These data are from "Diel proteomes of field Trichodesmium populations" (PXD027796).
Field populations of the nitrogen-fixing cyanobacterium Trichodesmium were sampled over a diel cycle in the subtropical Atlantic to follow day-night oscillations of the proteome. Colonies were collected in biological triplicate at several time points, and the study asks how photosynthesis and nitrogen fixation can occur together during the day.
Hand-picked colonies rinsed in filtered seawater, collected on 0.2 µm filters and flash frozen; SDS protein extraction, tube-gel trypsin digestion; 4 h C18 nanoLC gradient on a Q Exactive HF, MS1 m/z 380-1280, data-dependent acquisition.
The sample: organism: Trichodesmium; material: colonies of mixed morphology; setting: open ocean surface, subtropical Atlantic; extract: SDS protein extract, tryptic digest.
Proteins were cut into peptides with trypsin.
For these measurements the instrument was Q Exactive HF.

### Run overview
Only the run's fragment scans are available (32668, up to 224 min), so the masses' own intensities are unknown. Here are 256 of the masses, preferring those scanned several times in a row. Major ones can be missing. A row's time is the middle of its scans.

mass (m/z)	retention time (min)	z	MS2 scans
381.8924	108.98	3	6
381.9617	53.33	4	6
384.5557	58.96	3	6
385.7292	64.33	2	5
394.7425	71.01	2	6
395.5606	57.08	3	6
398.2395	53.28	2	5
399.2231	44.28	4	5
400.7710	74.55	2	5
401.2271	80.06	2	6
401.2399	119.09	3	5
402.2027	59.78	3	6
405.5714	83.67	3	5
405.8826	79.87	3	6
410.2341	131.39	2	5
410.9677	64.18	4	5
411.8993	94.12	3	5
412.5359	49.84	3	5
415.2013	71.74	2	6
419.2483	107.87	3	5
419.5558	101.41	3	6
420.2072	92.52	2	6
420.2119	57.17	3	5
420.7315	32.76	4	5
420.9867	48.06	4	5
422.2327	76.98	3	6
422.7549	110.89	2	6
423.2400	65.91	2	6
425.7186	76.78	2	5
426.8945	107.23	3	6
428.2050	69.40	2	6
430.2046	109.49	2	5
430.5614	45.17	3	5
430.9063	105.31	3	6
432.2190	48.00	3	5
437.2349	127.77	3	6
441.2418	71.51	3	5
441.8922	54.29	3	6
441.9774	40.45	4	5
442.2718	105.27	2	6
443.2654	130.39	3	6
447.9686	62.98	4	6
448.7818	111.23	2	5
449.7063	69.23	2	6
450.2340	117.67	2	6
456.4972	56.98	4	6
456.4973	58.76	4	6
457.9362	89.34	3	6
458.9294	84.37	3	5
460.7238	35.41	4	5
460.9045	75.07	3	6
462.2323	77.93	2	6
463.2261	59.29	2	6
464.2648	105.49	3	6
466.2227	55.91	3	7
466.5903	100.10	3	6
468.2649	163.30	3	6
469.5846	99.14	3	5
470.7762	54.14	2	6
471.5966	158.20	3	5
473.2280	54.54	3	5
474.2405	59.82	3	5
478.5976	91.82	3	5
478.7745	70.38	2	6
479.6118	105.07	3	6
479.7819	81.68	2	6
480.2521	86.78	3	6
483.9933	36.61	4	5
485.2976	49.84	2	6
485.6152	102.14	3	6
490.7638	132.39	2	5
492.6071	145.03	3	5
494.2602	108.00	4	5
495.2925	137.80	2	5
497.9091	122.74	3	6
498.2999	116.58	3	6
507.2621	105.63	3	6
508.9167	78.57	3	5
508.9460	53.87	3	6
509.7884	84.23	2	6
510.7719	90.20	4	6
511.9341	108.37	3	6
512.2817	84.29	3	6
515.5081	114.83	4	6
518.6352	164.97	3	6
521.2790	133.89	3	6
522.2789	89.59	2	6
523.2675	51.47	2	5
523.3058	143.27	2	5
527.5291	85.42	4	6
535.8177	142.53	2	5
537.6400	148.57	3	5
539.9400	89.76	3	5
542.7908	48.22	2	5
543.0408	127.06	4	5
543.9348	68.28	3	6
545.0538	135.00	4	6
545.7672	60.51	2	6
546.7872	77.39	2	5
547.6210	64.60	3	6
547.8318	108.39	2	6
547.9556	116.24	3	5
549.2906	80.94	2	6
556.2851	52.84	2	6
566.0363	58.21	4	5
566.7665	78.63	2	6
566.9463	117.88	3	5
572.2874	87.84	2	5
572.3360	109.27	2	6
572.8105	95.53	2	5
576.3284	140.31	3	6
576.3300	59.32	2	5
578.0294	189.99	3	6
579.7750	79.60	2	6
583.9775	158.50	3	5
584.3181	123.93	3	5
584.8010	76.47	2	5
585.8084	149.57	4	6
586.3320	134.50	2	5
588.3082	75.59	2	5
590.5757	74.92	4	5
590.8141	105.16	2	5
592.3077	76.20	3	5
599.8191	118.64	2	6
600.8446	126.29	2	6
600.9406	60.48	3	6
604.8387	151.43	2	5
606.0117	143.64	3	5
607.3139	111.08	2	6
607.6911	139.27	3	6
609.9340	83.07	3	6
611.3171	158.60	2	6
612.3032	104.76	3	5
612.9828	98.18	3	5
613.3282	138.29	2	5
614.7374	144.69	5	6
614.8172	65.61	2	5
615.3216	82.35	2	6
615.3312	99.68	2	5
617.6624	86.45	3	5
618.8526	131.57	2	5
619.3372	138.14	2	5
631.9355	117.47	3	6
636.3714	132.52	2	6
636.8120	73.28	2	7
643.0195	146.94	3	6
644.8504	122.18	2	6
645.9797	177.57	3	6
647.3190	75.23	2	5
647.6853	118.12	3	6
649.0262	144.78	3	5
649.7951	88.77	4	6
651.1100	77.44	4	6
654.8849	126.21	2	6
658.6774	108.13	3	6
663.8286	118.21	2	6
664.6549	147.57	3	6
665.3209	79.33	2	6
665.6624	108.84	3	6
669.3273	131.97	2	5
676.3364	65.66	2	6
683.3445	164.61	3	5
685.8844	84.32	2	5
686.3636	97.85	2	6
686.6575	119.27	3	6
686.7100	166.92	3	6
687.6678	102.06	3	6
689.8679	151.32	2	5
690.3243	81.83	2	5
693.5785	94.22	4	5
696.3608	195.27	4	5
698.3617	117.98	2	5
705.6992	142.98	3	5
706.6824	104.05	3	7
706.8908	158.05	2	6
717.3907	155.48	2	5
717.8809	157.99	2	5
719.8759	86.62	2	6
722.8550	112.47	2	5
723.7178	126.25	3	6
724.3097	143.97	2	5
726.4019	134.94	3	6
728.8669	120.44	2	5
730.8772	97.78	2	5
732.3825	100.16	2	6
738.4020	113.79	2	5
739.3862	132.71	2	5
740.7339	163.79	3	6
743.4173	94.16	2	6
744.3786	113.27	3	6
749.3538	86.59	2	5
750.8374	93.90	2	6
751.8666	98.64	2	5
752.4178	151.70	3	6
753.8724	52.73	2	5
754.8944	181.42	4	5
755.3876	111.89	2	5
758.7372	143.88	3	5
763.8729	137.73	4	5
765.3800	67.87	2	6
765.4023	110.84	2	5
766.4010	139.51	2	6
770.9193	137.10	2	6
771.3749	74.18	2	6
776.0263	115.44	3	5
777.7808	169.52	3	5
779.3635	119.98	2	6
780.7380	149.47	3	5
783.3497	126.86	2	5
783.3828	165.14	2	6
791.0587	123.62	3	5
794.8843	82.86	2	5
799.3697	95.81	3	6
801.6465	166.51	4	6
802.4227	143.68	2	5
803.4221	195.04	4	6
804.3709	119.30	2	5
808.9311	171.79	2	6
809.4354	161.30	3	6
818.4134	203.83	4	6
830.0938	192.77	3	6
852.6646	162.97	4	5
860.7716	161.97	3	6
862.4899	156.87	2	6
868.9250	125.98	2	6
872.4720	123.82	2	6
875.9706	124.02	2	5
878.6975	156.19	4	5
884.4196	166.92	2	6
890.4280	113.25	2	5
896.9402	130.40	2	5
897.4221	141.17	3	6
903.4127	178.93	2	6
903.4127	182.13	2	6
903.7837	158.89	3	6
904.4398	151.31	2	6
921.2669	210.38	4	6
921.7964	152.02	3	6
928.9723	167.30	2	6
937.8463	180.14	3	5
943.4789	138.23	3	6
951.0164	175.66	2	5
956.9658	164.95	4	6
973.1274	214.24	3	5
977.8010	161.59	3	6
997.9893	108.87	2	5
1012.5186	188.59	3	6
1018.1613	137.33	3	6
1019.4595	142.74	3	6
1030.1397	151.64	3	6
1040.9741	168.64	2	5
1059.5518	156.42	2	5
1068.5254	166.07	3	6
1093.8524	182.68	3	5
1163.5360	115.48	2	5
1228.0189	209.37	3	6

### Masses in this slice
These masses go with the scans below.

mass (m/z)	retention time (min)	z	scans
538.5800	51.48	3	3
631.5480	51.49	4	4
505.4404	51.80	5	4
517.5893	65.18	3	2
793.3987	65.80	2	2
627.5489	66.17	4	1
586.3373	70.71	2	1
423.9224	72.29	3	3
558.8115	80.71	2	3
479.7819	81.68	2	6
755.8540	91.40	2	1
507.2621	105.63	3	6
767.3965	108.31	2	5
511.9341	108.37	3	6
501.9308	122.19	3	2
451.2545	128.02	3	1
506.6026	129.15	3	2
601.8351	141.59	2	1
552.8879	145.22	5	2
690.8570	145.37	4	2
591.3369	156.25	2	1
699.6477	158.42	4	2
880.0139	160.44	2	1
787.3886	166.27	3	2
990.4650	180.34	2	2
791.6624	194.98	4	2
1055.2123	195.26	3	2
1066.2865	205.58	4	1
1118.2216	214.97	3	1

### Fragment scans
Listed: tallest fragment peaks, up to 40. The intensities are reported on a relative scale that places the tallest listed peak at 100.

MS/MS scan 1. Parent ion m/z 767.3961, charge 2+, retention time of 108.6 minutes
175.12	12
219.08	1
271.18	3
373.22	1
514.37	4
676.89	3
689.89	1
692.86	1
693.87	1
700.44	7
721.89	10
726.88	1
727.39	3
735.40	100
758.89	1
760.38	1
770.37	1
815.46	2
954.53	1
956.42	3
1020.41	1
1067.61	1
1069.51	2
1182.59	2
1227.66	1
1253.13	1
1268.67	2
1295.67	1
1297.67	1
Putative peptide: unknown

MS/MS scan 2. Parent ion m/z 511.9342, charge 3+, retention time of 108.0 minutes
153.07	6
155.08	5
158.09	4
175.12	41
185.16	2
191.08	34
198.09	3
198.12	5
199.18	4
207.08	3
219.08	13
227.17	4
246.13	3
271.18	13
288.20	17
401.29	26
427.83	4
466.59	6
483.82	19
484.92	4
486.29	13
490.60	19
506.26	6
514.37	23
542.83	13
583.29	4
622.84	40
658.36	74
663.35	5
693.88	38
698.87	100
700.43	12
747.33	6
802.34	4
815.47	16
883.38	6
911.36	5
Putative peptide: M[+15.9949]AAC[+57.0215]LRDGEIILR [0.99]
Peaks accounted for: 175.12 -> y1+, 288.20 -> y2+, 401.29 -> y3+, 514.37 -> y4+, 700.43 -> y6+, 815.47 -> y7+, 486.29 -> y8++, 542.83 -> y9++, 622.84 -> y10++, 658.36 -> y11++, 693.88 -> y12++, 219.08 -> b2+, 158.09 -> y1-NH3+, 271.18 -> y2-NH3+, 155.08 -> b2-CH4SO+, 191.08 -> a2+, 490.60 -> precursor-CH4SO+++, 506.26 -> precursor-NH3+++, 199.18 -> internal II-CO, 227.17 -> internal II

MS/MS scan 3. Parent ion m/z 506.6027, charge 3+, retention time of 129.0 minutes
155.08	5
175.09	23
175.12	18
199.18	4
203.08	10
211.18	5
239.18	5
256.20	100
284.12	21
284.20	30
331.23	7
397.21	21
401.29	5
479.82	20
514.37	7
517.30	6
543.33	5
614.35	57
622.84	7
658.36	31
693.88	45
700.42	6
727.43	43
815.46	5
Relative to scan 2, the neutral mass is about 15.99 Da lighter. The peaks in common include scan 2's y1+, y3+, y4+, y7+, y10++, y11++ and y12++. Shifted by that mass: that scan's b2+ to 203.08.
Putative peptide: MAAC[+57.0215]LRDGEIILR [0.99]
Peaks accounted for: 175.12 -> y1+, 401.29 -> y3+, 514.37 -> y4+, 815.46 -> y7+, 622.84 -> y10++, 658.36 -> y11++, 693.88 -> y12++, 203.08 -> b2+, 175.09 -> a2+

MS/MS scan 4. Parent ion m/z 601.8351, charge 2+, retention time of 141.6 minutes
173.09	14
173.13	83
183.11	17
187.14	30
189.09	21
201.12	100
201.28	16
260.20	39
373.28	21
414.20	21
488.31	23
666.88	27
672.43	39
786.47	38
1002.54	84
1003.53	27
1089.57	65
Putative peptide: LSSENALDILK [0.99]
Peaks accounted for: 260.20 -> y2+, 373.28 -> y3+, 488.31 -> y4+, 672.43 -> y6+, 786.47 -> y7+, 1002.54 -> y9+, 1089.57 -> y10+, 201.12 -> b2+, 183.11 -> b2-H2O+, 173.13 -> a2+, 414.20 -> internal NALD

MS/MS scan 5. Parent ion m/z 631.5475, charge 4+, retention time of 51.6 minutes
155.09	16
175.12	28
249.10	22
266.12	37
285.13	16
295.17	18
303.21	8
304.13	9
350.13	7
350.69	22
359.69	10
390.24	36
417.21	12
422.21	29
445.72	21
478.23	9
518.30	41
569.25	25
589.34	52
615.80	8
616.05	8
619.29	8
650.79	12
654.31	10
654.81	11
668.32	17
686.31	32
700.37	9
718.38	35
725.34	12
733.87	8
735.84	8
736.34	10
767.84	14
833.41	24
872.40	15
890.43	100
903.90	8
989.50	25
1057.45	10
Putative peptide: HQGVM[+15.9949]VGM[+15.9949]GQKDAYVGDEAQSKR [0.98]
Peaks accounted for: 175.12 -> y1+, 303.21 -> y2+, 390.24 -> y3+, 518.30 -> y4+, 589.34 -> y5+, 295.17 -> y5++, 718.38 -> y6+, 359.69 -> y6++, 833.41 -> y7+, 417.21 -> y7++, 890.43 -> y8+, 445.72 -> y8++, 989.50 -> y9+, 733.87 -> y13++, 619.29 -> y17+++, 266.12 -> b2+, 422.21 -> b4+, 569.25 -> b5+, 285.13 -> b5++, 668.32 -> b6+, 725.34 -> b7+, 1057.45 -> b10+, 650.79 -> b12++, 686.31 -> b13++, 767.84 -> b14++, 700.37 -> y6-H2O+, 350.69 -> y6-H2O++, 249.10 -> b2-NH3+, 304.13 -> internal GVM[+15.9949], 350.13 -> internal DAY, 478.23 -> internal KDAY

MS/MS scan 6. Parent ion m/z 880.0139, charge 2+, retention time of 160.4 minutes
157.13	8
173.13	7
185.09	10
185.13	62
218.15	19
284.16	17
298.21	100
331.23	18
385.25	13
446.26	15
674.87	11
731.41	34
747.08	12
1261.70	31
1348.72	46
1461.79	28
Putative peptide: LALLSTSDKTGLIDLAK [0.90]
Peaks accounted for: 218.15 -> y2+, 331.23 -> y3+, 446.26 -> y4+, 1261.70 -> y12+, 1348.72 -> y13+, 674.87 -> y13++, 1461.79 -> y14+, 731.41 -> y14++, 185.13 -> b2+, 298.21 -> b3+, 157.13 -> a2+, 385.25 -> internal ALLS

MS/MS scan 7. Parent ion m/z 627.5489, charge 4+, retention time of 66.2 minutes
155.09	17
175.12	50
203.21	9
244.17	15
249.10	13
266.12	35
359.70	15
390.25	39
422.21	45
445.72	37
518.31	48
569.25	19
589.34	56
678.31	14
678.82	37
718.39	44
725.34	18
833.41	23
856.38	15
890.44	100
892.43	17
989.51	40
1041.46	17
Relative to scan 5, the neutral mass is about 15.99 Da lighter. Recurring here: scan 5's y4+, y5+, y6+, y6++, y7+, y8+, y8++ and y9+. Moved by the same mass, divided by the ion's charge: scan 5's b10+ to 1041.46, b13++ to 678.31.
Putative peptide: HQGVM[+15.9949]VGMGQKDAYVGDEAQSKR [0.98]
Peaks accounted for: 175.12 -> y1+, 390.25 -> y3+, 518.31 -> y4+, 589.34 -> y5+, 718.39 -> y6+, 359.70 -> y6++, 833.41 -> y7+, 890.44 -> y8+, 445.72 -> y8++, 989.51 -> y9+, 266.12 -> b2+, 422.21 -> b4+, 569.25 -> b5+, 725.34 -> b7+, 856.38 -> b8+, 1041.46 -> b10+, 678.31 -> b13++, 249.10 -> b2-NH3+

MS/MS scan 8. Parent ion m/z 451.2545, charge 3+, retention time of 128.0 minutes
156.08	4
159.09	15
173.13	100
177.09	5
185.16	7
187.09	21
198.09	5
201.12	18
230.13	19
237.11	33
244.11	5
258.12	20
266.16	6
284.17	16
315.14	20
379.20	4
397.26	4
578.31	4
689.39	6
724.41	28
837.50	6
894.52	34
Putative peptide: SIAWGIAQQLHK [0.99]
Peaks accounted for: 284.17 -> y2+, 397.26 -> y3+, 724.41 -> y6+, 837.50 -> y7+, 894.52 -> y8+, 201.12 -> b2+, 266.16 -> y2-H2O+, 173.13 -> a2+, 230.13 -> internal AW-CO, 244.11 -> internal WG, 258.12 -> internal AW, 315.14 -> internal AWG, 159.09 -> imm(W)

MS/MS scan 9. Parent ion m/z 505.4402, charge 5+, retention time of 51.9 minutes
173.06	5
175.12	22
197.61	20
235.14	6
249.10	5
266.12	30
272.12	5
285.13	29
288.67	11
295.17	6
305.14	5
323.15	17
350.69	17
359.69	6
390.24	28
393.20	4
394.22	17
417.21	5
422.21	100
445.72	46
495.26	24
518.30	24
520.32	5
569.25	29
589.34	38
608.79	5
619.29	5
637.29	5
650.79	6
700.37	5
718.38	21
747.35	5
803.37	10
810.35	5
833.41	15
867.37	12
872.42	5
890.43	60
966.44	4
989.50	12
Putative peptide: no reliable match

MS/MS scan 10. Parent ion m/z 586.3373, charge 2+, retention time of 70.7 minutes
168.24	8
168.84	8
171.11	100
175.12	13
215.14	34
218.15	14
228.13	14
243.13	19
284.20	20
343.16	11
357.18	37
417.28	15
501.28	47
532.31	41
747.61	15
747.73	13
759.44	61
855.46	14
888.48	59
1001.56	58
Putative peptide: no confident match

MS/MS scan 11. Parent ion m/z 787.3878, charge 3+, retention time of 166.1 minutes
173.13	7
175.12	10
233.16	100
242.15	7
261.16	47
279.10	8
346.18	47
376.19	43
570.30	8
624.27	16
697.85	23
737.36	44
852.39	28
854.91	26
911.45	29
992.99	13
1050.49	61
Putative peptide: FLDYLQADRVTSVDLYDNGR [0.99]
Peaks accounted for: 175.12 -> y1+, 346.18 -> y3+, 624.27 -> y5+, 737.36 -> y6+, 852.39 -> y7+, 697.85 -> y12++, 854.91 -> y15++, 911.45 -> y16++, 992.99 -> y17++, 1050.49 -> y18++, 261.16 -> b2+, 376.19 -> b3+, 233.16 -> a2+, 242.15 -> internal LQ, 279.10 -> internal DY

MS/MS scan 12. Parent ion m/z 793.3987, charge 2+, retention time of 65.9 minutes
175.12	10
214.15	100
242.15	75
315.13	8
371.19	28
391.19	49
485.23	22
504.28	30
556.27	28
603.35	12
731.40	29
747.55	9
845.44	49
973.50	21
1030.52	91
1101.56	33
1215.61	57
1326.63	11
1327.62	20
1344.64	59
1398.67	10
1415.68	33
Putative peptide: [+57.0215]-IAENAGQNGAVISER [0.80]; or anything else [0.20]
Peaks accounted for: 175.12 -> y1+, 391.19 -> y3+, 504.28 -> y4+, 603.35 -> y5+, 731.40 -> y7+, 845.44 -> y8+, 973.50 -> y9+, 1030.52 -> y10+, 1101.56 -> y11+, 1215.61 -> y12+, 1344.64 -> y13+, 1415.68 -> y14+, 242.15 -> b2+, 371.19 -> b3+, 485.23 -> b4+, 556.27 -> b5+, 1326.63 -> y13-H2O+, 1327.62 -> y13-NH3+, 1398.67 -> y14-NH3+, 214.15 -> a2+, 315.13 -> internal AEN

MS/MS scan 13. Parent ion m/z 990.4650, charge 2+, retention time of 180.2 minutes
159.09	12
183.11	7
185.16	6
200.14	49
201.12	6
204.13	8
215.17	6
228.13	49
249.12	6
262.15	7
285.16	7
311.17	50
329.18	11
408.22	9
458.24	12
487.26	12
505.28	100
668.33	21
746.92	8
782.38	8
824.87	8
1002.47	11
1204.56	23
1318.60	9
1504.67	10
Putative peptide: NITFWNTTGYNYPGFGK [0.99]
Peaks accounted for: 204.13 -> y2+, 408.22 -> y4+, 505.28 -> y5+, 668.33 -> y6+, 782.38 -> y7+, 1002.47 -> y9+, 1204.56 -> y11+, 1318.60 -> y12+, 1504.67 -> y13+, 228.13 -> b2+, 329.18 -> b3+, 311.17 -> b3-H2O+, 458.24 -> b4-H2O+, 200.14 -> a2+, 249.12 -> internal TF, 159.09 -> imm(W)

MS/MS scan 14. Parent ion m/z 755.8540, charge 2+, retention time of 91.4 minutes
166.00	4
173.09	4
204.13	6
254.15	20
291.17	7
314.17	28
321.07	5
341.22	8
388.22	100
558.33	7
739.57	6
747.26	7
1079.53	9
Putative peptide: ATVC[+57.0215]C[+57.0215]YPTGIPSGK [0.90]
Peaks accounted for: 204.13 -> y2+, 291.17 -> y3+, 388.22 -> y4+, 558.33 -> y6+, 1079.53 -> y10+, 173.09 -> b2+, 254.15 -> b3-H2O+, 321.07 -> internal C[+57.0215]C[+57.0215]

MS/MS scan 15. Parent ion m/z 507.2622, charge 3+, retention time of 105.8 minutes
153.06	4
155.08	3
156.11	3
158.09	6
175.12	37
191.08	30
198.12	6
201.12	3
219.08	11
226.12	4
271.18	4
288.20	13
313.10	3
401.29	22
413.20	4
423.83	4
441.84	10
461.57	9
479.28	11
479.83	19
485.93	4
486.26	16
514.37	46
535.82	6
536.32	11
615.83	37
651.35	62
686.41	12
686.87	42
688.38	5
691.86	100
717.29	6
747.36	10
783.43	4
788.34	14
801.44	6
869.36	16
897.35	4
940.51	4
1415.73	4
Putative peptide: M[+15.9949]AAC[+57.0215]LRDGDIILR [0.99]
Peaks accounted for: 175.12 -> y1+, 288.20 -> y2+, 401.29 -> y3+, 514.37 -> y4+, 686.41 -> y6+, 801.44 -> y7+, 479.28 -> y8++, 535.82 -> y9++, 615.83 -> y10++, 651.35 -> y11++, 686.87 -> y12++, 219.08 -> b2+, 158.09 -> y1-NH3+, 271.18 -> y2-NH3+, 783.43 -> y7-H2O+, 940.51 -> y8-NH3+, 155.08 -> b2-CH4SO+, 226.12 -> b3-CH4SO+, 191.08 -> a2+, 485.93 -> precursor-CH4SO+++

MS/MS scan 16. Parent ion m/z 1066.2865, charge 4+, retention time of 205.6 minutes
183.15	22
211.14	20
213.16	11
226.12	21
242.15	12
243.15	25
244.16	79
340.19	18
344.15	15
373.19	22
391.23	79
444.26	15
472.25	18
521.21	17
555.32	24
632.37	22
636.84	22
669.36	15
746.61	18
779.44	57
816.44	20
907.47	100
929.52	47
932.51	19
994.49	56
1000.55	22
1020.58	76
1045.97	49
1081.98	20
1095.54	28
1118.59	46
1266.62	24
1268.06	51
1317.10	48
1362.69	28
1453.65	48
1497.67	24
Putative peptide: unknown

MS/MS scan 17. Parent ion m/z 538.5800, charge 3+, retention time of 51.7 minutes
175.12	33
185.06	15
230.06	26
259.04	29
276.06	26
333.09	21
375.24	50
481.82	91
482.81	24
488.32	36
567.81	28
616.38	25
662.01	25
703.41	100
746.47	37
Putative peptide: C[+57.0215]DGM[+15.9949]TSDKSQLLSR [0.99]
Peaks accounted for: 175.12 -> y1+, 375.24 -> y3+, 488.32 -> y4+, 616.38 -> y5+, 703.41 -> y6+, 567.81 -> y10++, 276.06 -> b2+, 333.09 -> b3+

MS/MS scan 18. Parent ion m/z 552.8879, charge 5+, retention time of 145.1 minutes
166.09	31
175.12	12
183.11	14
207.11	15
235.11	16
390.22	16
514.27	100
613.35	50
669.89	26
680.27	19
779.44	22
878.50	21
Putative peptide: VM[+15.9949]GFDNVKQC[+57.0215]QVLSFIVHKPNQR [0.90]
Peaks accounted for: 175.12 -> y1+, 514.27 -> y4+, 779.44 -> y6+, 390.22 -> y6++, 878.50 -> y7+, 613.35 -> y10++, 669.89 -> y11++, 680.27 -> b6+, 183.11 -> b2-CH4SO+, 207.11 -> internal SF-CO, 235.11 -> internal SF

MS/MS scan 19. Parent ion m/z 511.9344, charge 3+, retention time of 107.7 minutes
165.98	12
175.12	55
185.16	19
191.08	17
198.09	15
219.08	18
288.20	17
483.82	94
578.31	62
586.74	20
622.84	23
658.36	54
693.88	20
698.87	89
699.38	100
Same precursor as scan 2 and at about the same time. Recurring here: scan 2's b2+, y1+, y2+, y10++, y11++ and y12++.
Putative peptide: M[+15.9949]AAC[+57.0215]LRDGEIILR [0.65]; or M[+15.9949]AAC[+57.0215]LRD[+14.0157]GDIILR [0.10]; or M[+15.9949]AAC[+57.0215]LRDGD[+14.0157]IILR [0.10]; or M[+15.9949]AAC[+57.0215]LR[+14.0157]DGDIILR [0.05]
Peaks accounted for (best match): 175.12 -> y1+, 288.20 -> y2+, 622.84 -> y10++, 658.36 -> y11++, 693.88 -> y12++, 219.08 -> b2+, 191.08 -> a2+

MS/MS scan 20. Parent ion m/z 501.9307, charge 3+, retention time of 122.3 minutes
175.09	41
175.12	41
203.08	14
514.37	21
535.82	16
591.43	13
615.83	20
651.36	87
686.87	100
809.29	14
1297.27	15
Relative to scan 15, this peptide measures about 15.99 Da lighter. Recurring here: scan 15's y1+, y4+, y9++, y10++, y11++ and y12++. Moved by the same mass: that scan's b2+ to 203.08.
Putative peptide: MAAC[+57.0215]LRDGDIILR [0.99]
Peaks accounted for: 175.12 -> y1+, 514.37 -> y4+, 535.82 -> y9++, 615.83 -> y10++, 651.36 -> y11++, 686.87 -> y12++, 203.08 -> b2+, 175.09 -> a2+

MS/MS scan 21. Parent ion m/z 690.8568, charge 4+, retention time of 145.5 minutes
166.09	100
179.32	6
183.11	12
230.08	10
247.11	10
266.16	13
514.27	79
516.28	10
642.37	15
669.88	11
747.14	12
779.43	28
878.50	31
Same neutral mass as scan 18, in a different charge state and at about the same time. Shared peaks include scan 18's y4+, y6+, y7+ and y11++.
Putative peptide: VM[+15.9949]GFDNVKQC[+57.0215]QVLSFIVHKPNQR [0.90]
Peaks accounted for: 514.27 -> y4+, 642.37 -> y5+, 779.43 -> y6+, 878.50 -> y7+, 669.88 -> y11++, 247.11 -> b2+, 183.11 -> b2-CH4SO+, 266.16 -> internal HK

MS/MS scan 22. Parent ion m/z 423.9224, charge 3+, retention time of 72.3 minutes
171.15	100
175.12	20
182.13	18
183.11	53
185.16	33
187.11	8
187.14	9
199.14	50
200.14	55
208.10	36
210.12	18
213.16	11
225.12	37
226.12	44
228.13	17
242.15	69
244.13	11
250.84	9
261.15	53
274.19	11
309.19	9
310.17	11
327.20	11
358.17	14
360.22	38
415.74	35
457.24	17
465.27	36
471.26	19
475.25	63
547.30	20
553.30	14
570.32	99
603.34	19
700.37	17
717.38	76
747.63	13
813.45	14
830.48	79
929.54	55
Putative peptide: LQVVLNKDVNK [0.99]
Peaks accounted for: 261.15 -> y2+, 360.22 -> y3+, 475.25 -> y4+, 603.34 -> y5+, 717.38 -> y6+, 830.48 -> y7+, 415.74 -> y7++, 929.54 -> y8+, 465.27 -> y8++, 242.15 -> b2+, 244.13 -> y2-NH3+, 457.24 -> y4-H2O+, 700.37 -> y6-NH3+, 813.45 -> y7-NH3+, 570.32 -> y10-NH3++, 225.12 -> b2-NH3+, 171.15 -> internal VV-CO, 185.16 -> internal VL-CO, 199.14 -> internal VV, 200.14 -> internal QV-CO, 213.16 -> internal VL, 228.13 -> internal QV, 327.20 -> internal QVV, 358.17 -> internal NKD, 471.26 -> internal LNKD

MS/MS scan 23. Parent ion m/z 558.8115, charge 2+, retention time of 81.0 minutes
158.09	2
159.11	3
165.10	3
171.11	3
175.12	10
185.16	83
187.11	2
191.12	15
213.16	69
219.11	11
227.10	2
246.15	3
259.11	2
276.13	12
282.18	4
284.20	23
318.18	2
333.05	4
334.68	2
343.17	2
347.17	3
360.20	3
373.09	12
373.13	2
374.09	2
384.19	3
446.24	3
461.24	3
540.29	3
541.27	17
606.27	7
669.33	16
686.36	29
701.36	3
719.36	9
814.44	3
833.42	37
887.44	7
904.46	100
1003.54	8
Putative peptide: IVAFQPTNAR [0.99]
Peaks accounted for: 175.12 -> y1+, 246.15 -> y2+, 360.20 -> y3+, 461.24 -> y4+, 686.36 -> y6+, 833.42 -> y7+, 904.46 -> y8+, 1003.54 -> y9+, 213.16 -> b2+, 284.20 -> b3+, 158.09 -> y1-NH3+, 343.17 -> y3-NH3+, 540.29 -> y5-H2O+, 541.27 -> y5-NH3+, 669.33 -> y6-NH3+, 334.68 -> y6-H2O++, 887.44 -> y8-NH3+, 185.16 -> a2+, 171.11 -> internal VA, 191.12 -> internal AF-CO, 219.11 -> internal AF, 276.13 -> internal FQ, 318.18 -> internal VAF, 347.17 -> internal AFQ, 384.19 -> internal PTNA, 446.24 -> internal VAFQ

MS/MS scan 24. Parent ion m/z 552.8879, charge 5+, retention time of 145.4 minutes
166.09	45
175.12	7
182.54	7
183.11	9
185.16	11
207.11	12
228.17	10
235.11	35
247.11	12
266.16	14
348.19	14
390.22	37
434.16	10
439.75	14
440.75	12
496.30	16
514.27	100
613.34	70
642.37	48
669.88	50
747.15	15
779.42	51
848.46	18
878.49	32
Same precursor as scan 18 and at about the same time. Shared peaks include scan 18's y1+, y4+, y6+, y6++, y7+, y10++ and y11++.
Putative peptide: VM[+15.9949]GFDNVKQC[+57.0215]QVLSFIVHKPNQR [0.90]
Peaks accounted for: 175.12 -> y1+, 514.27 -> y4+, 642.37 -> y5+, 779.42 -> y6+, 390.22 -> y6++, 878.49 -> y7+, 439.75 -> y7++, 496.30 -> y8++, 613.34 -> y10++, 669.88 -> y11++, 247.11 -> b2+, 183.11 -> b2-CH4SO+, 207.11 -> internal SF-CO, 228.17 -> internal VK, 235.11 -> internal SF, 266.16 -> internal HK, 348.19 -> internal LSF, 434.16 -> internal GFDN

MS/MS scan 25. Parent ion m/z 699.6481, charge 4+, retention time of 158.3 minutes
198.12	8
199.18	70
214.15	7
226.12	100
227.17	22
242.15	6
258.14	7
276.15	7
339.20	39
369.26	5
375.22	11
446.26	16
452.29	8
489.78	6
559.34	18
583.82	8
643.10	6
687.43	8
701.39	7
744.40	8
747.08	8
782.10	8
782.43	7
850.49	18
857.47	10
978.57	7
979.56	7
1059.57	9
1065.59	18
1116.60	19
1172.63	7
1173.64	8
Putative peptide: LIPQLIVIRPADGNETSGAYKIAVEK [0.99]
Peaks accounted for: 276.15 -> y2+, 375.22 -> y3+, 446.26 -> y4+, 559.34 -> y5+, 687.43 -> y6+, 850.49 -> y7+, 978.57 -> y9+, 489.78 -> y9++, 1065.59 -> y10+, 583.82 -> y11++, 1059.57 -> y20++, 744.40 -> y21+++, 1172.63 -> y22++, 782.10 -> y22+++, 643.10 -> y24++++, 227.17 -> b2+, 452.29 -> b4+, 258.14 -> y2-H2O+, 857.47 -> b16-NH3++, 199.18 -> a2+, 198.12 -> internal PQ-CO, 214.15 -> internal QL-CO, 226.12 -> internal PQ, 242.15 -> internal QL, 339.20 -> internal IPQ, 369.26 -> internal VIR

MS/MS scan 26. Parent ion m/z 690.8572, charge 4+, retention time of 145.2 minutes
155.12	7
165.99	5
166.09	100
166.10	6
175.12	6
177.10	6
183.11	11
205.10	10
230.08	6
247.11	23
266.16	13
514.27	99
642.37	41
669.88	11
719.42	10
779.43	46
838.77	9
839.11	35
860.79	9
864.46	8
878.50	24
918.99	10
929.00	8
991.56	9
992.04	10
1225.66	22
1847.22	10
The same precursor as scan 21 and at about the same time. Recurring here: scan 21's b2+, y4+, y5+, y6+, y7+ and y11++.
Putative peptide: VM[+15.9949]GFDNVKQC[+57.0215]QVLSFIVHKPNQR [0.90]
Peaks accounted for: 175.12 -> y1+, 514.27 -> y4+, 642.37 -> y5+, 779.43 -> y6+, 878.50 -> y7+, 1225.66 -> y10+, 669.88 -> y11++, 719.42 -> y12++, 838.77 -> y21+++, 247.11 -> b2+, 918.99 -> y15-NH3++, 183.11 -> b2-CH4SO+, 177.10 -> internal GF-CO, 205.10 -> internal GF, 266.16 -> internal HK

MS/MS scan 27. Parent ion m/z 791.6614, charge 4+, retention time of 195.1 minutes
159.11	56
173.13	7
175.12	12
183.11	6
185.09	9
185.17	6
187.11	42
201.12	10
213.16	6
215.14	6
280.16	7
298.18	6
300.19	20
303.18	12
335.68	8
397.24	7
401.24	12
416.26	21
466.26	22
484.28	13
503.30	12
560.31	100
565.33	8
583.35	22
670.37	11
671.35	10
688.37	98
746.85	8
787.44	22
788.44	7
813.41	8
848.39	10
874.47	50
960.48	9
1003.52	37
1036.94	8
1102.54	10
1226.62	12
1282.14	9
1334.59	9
Putative peptide: SVITTVISAADAAGRFPSTSDLESVQGSIQR [0.90]
Peaks accounted for: 175.12 -> y1+, 303.18 -> y2+, 416.26 -> y3+, 503.30 -> y4+, 560.31 -> y5+, 688.37 -> y6+, 787.44 -> y7+, 874.47 -> y8+, 1003.52 -> y9+, 1282.14 -> y25++, 187.11 -> b2+, 300.19 -> b3+, 401.24 -> b4+, 670.37 -> y6-H2O+, 671.35 -> y6-NH3+, 335.68 -> y6-H2O++, 1102.54 -> y21-NH3++, 484.28 -> b5-H2O+, 583.35 -> b6-H2O+, 159.11 -> a2+, 173.13 -> internal TV-CO, 183.11 -> internal TV-H2O, 185.09 -> internal PS, 185.17 -> internal VI-CO, 201.12 -> internal TV, 213.16 -> internal VI, 215.14 -> internal IT

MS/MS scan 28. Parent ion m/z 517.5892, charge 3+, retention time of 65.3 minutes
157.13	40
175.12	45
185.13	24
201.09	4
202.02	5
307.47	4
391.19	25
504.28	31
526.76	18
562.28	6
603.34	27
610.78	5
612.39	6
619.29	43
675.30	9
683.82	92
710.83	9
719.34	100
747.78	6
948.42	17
Putative peptide: unassigned

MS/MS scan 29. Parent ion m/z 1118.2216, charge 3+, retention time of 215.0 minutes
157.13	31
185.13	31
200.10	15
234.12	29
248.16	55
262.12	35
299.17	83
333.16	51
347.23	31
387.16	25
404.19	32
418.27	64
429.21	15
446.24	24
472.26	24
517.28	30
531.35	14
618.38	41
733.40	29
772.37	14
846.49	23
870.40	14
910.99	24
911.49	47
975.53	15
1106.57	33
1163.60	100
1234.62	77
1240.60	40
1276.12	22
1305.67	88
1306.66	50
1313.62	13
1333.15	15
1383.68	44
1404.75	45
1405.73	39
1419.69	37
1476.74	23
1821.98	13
Putative peptide: no peptide assigned

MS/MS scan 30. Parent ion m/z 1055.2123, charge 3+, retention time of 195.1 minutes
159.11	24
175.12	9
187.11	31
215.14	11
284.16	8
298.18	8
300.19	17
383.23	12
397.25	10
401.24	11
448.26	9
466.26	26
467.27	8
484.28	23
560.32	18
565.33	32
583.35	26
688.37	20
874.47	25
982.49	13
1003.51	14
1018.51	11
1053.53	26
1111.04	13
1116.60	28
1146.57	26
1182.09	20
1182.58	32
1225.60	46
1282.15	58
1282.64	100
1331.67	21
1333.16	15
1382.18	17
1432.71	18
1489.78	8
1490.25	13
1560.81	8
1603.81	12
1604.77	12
Same neutral mass as scan 27, in a different charge state and at about the same time. Recurring here: scan 27's b3+, b4+, y1+, y5+, y6+, y8+, y9+ and y25++.
Putative peptide: SVITTVISAADAAGRFPSTSDLESVQGSIQR [0.99]
Peaks accounted for: 175.12 -> y1+, 560.32 -> y5+, 688.37 -> y6+, 874.47 -> y8+, 1003.51 -> y9+, 1116.60 -> y10+, 1603.81 -> y15+, 982.49 -> y18++, 1053.53 -> y20++, 1111.04 -> y21++, 1146.57 -> y22++, 1182.09 -> y23++, 1225.60 -> y24++, 1282.15 -> y25++, 1331.67 -> y26++, 1382.18 -> y27++, 1432.71 -> y28++, 187.11 -> b2+, 300.19 -> b3+, 401.24 -> b4+, 1560.81 -> b16+, 383.23 -> b4-H2O+, 484.28 -> b5-H2O+, 583.35 -> b6-H2O+, 159.11 -> a2+, 215.14 -> internal IT, 1282.64 -> y25++ iso1

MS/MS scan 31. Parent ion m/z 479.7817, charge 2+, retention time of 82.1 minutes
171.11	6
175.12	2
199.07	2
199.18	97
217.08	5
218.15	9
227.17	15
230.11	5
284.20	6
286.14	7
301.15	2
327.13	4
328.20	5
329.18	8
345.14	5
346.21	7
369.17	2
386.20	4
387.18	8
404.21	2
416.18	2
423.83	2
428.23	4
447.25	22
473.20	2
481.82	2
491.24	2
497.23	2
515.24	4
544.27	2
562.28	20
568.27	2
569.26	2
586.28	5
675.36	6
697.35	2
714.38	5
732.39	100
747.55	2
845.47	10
Putative peptide: LIGIDTQAK [0.99]
Peaks accounted for: 218.15 -> y2+, 346.21 -> y3+, 447.25 -> y4+, 562.28 -> y5+, 675.36 -> y6+, 732.39 -> y7+, 845.47 -> y8+, 227.17 -> b2+, 284.20 -> b3+, 328.20 -> y3-H2O+, 329.18 -> y3-NH3+, 544.27 -> y5-H2O+, 714.38 -> y7-H2O+, 199.18 -> a2+, 171.11 -> internal IG, 199.07 -> internal DT-H2O, 217.08 -> internal DT, 230.11 -> internal TQ, 286.14 -> internal GID, 301.15 -> internal TQA, 327.13 -> internal DTQ-H2O, 345.14 -> internal DTQ, 387.18 -> internal GIDT, 416.18 -> internal DTQA

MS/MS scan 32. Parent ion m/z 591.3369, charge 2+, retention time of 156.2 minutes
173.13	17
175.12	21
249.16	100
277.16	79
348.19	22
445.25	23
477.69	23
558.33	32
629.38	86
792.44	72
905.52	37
Putative peptide: LYLYALAAAGR [0.99]
Peaks accounted for: 175.12 -> y1+, 445.25 -> y5+, 558.33 -> y6+, 629.38 -> y7+, 792.44 -> y8+, 905.52 -> y9+, 277.16 -> b2+, 249.16 -> a2+, 348.19 -> internal LYA

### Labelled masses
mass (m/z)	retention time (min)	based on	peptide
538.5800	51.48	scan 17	C[+57.0215]DGM[+15.9949]TSDKSQLLSR
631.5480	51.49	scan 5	HQGVM[+15.9949]VGM[+15.9949]GQKDAYVGDEAQSKR
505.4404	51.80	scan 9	unknown
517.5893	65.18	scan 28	unknown
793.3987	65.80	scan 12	[+57.0215]-IAENAGQNGAVISER (uncertain)
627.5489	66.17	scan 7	HQGVM[+15.9949]VGMGQKDAYVGDEAQSKR
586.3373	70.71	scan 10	unknown
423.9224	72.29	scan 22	LQVVLNKDVNK
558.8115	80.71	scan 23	IVAFQPTNAR
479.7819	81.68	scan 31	LIGIDTQAK
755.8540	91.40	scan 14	ATVC[+57.0215]C[+57.0215]YPTGIPSGK
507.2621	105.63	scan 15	M[+15.9949]AAC[+57.0215]LRDGDIILR
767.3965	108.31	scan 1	unknown
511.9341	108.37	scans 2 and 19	M[+15.9949]AAC[+57.0215]LRDGEIILR
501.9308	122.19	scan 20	MAAC[+57.0215]LRDGDIILR
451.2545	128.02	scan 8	SIAWGIAQQLHK
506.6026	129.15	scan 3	MAAC[+57.0215]LRDGEIILR
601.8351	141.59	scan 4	LSSENALDILK
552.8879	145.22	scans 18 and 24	VM[+15.9949]GFDNVKQC[+57.0215]QVLSFIVHKPNQR
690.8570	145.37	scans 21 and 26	VM[+15.9949]GFDNVKQC[+57.0215]QVLSFIVHKPNQR
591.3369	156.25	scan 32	LYLYALAAAGR
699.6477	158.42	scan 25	LIPQLIVIRPADGNETSGAYKIAVEK
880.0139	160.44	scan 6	LALLSTSDKTGLIDLAK
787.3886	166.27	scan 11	FLDYLQADRVTSVDLYDNGR
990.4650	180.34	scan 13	NITFWNTTGYNYPGFGK
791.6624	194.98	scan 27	SVITTVISAADAAGRFPSTSDLESVQGSIQR
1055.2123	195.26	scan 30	SVITTVISAADAAGRFPSTSDLESVQGSIQR
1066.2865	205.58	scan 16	unknown
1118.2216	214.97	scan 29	unknown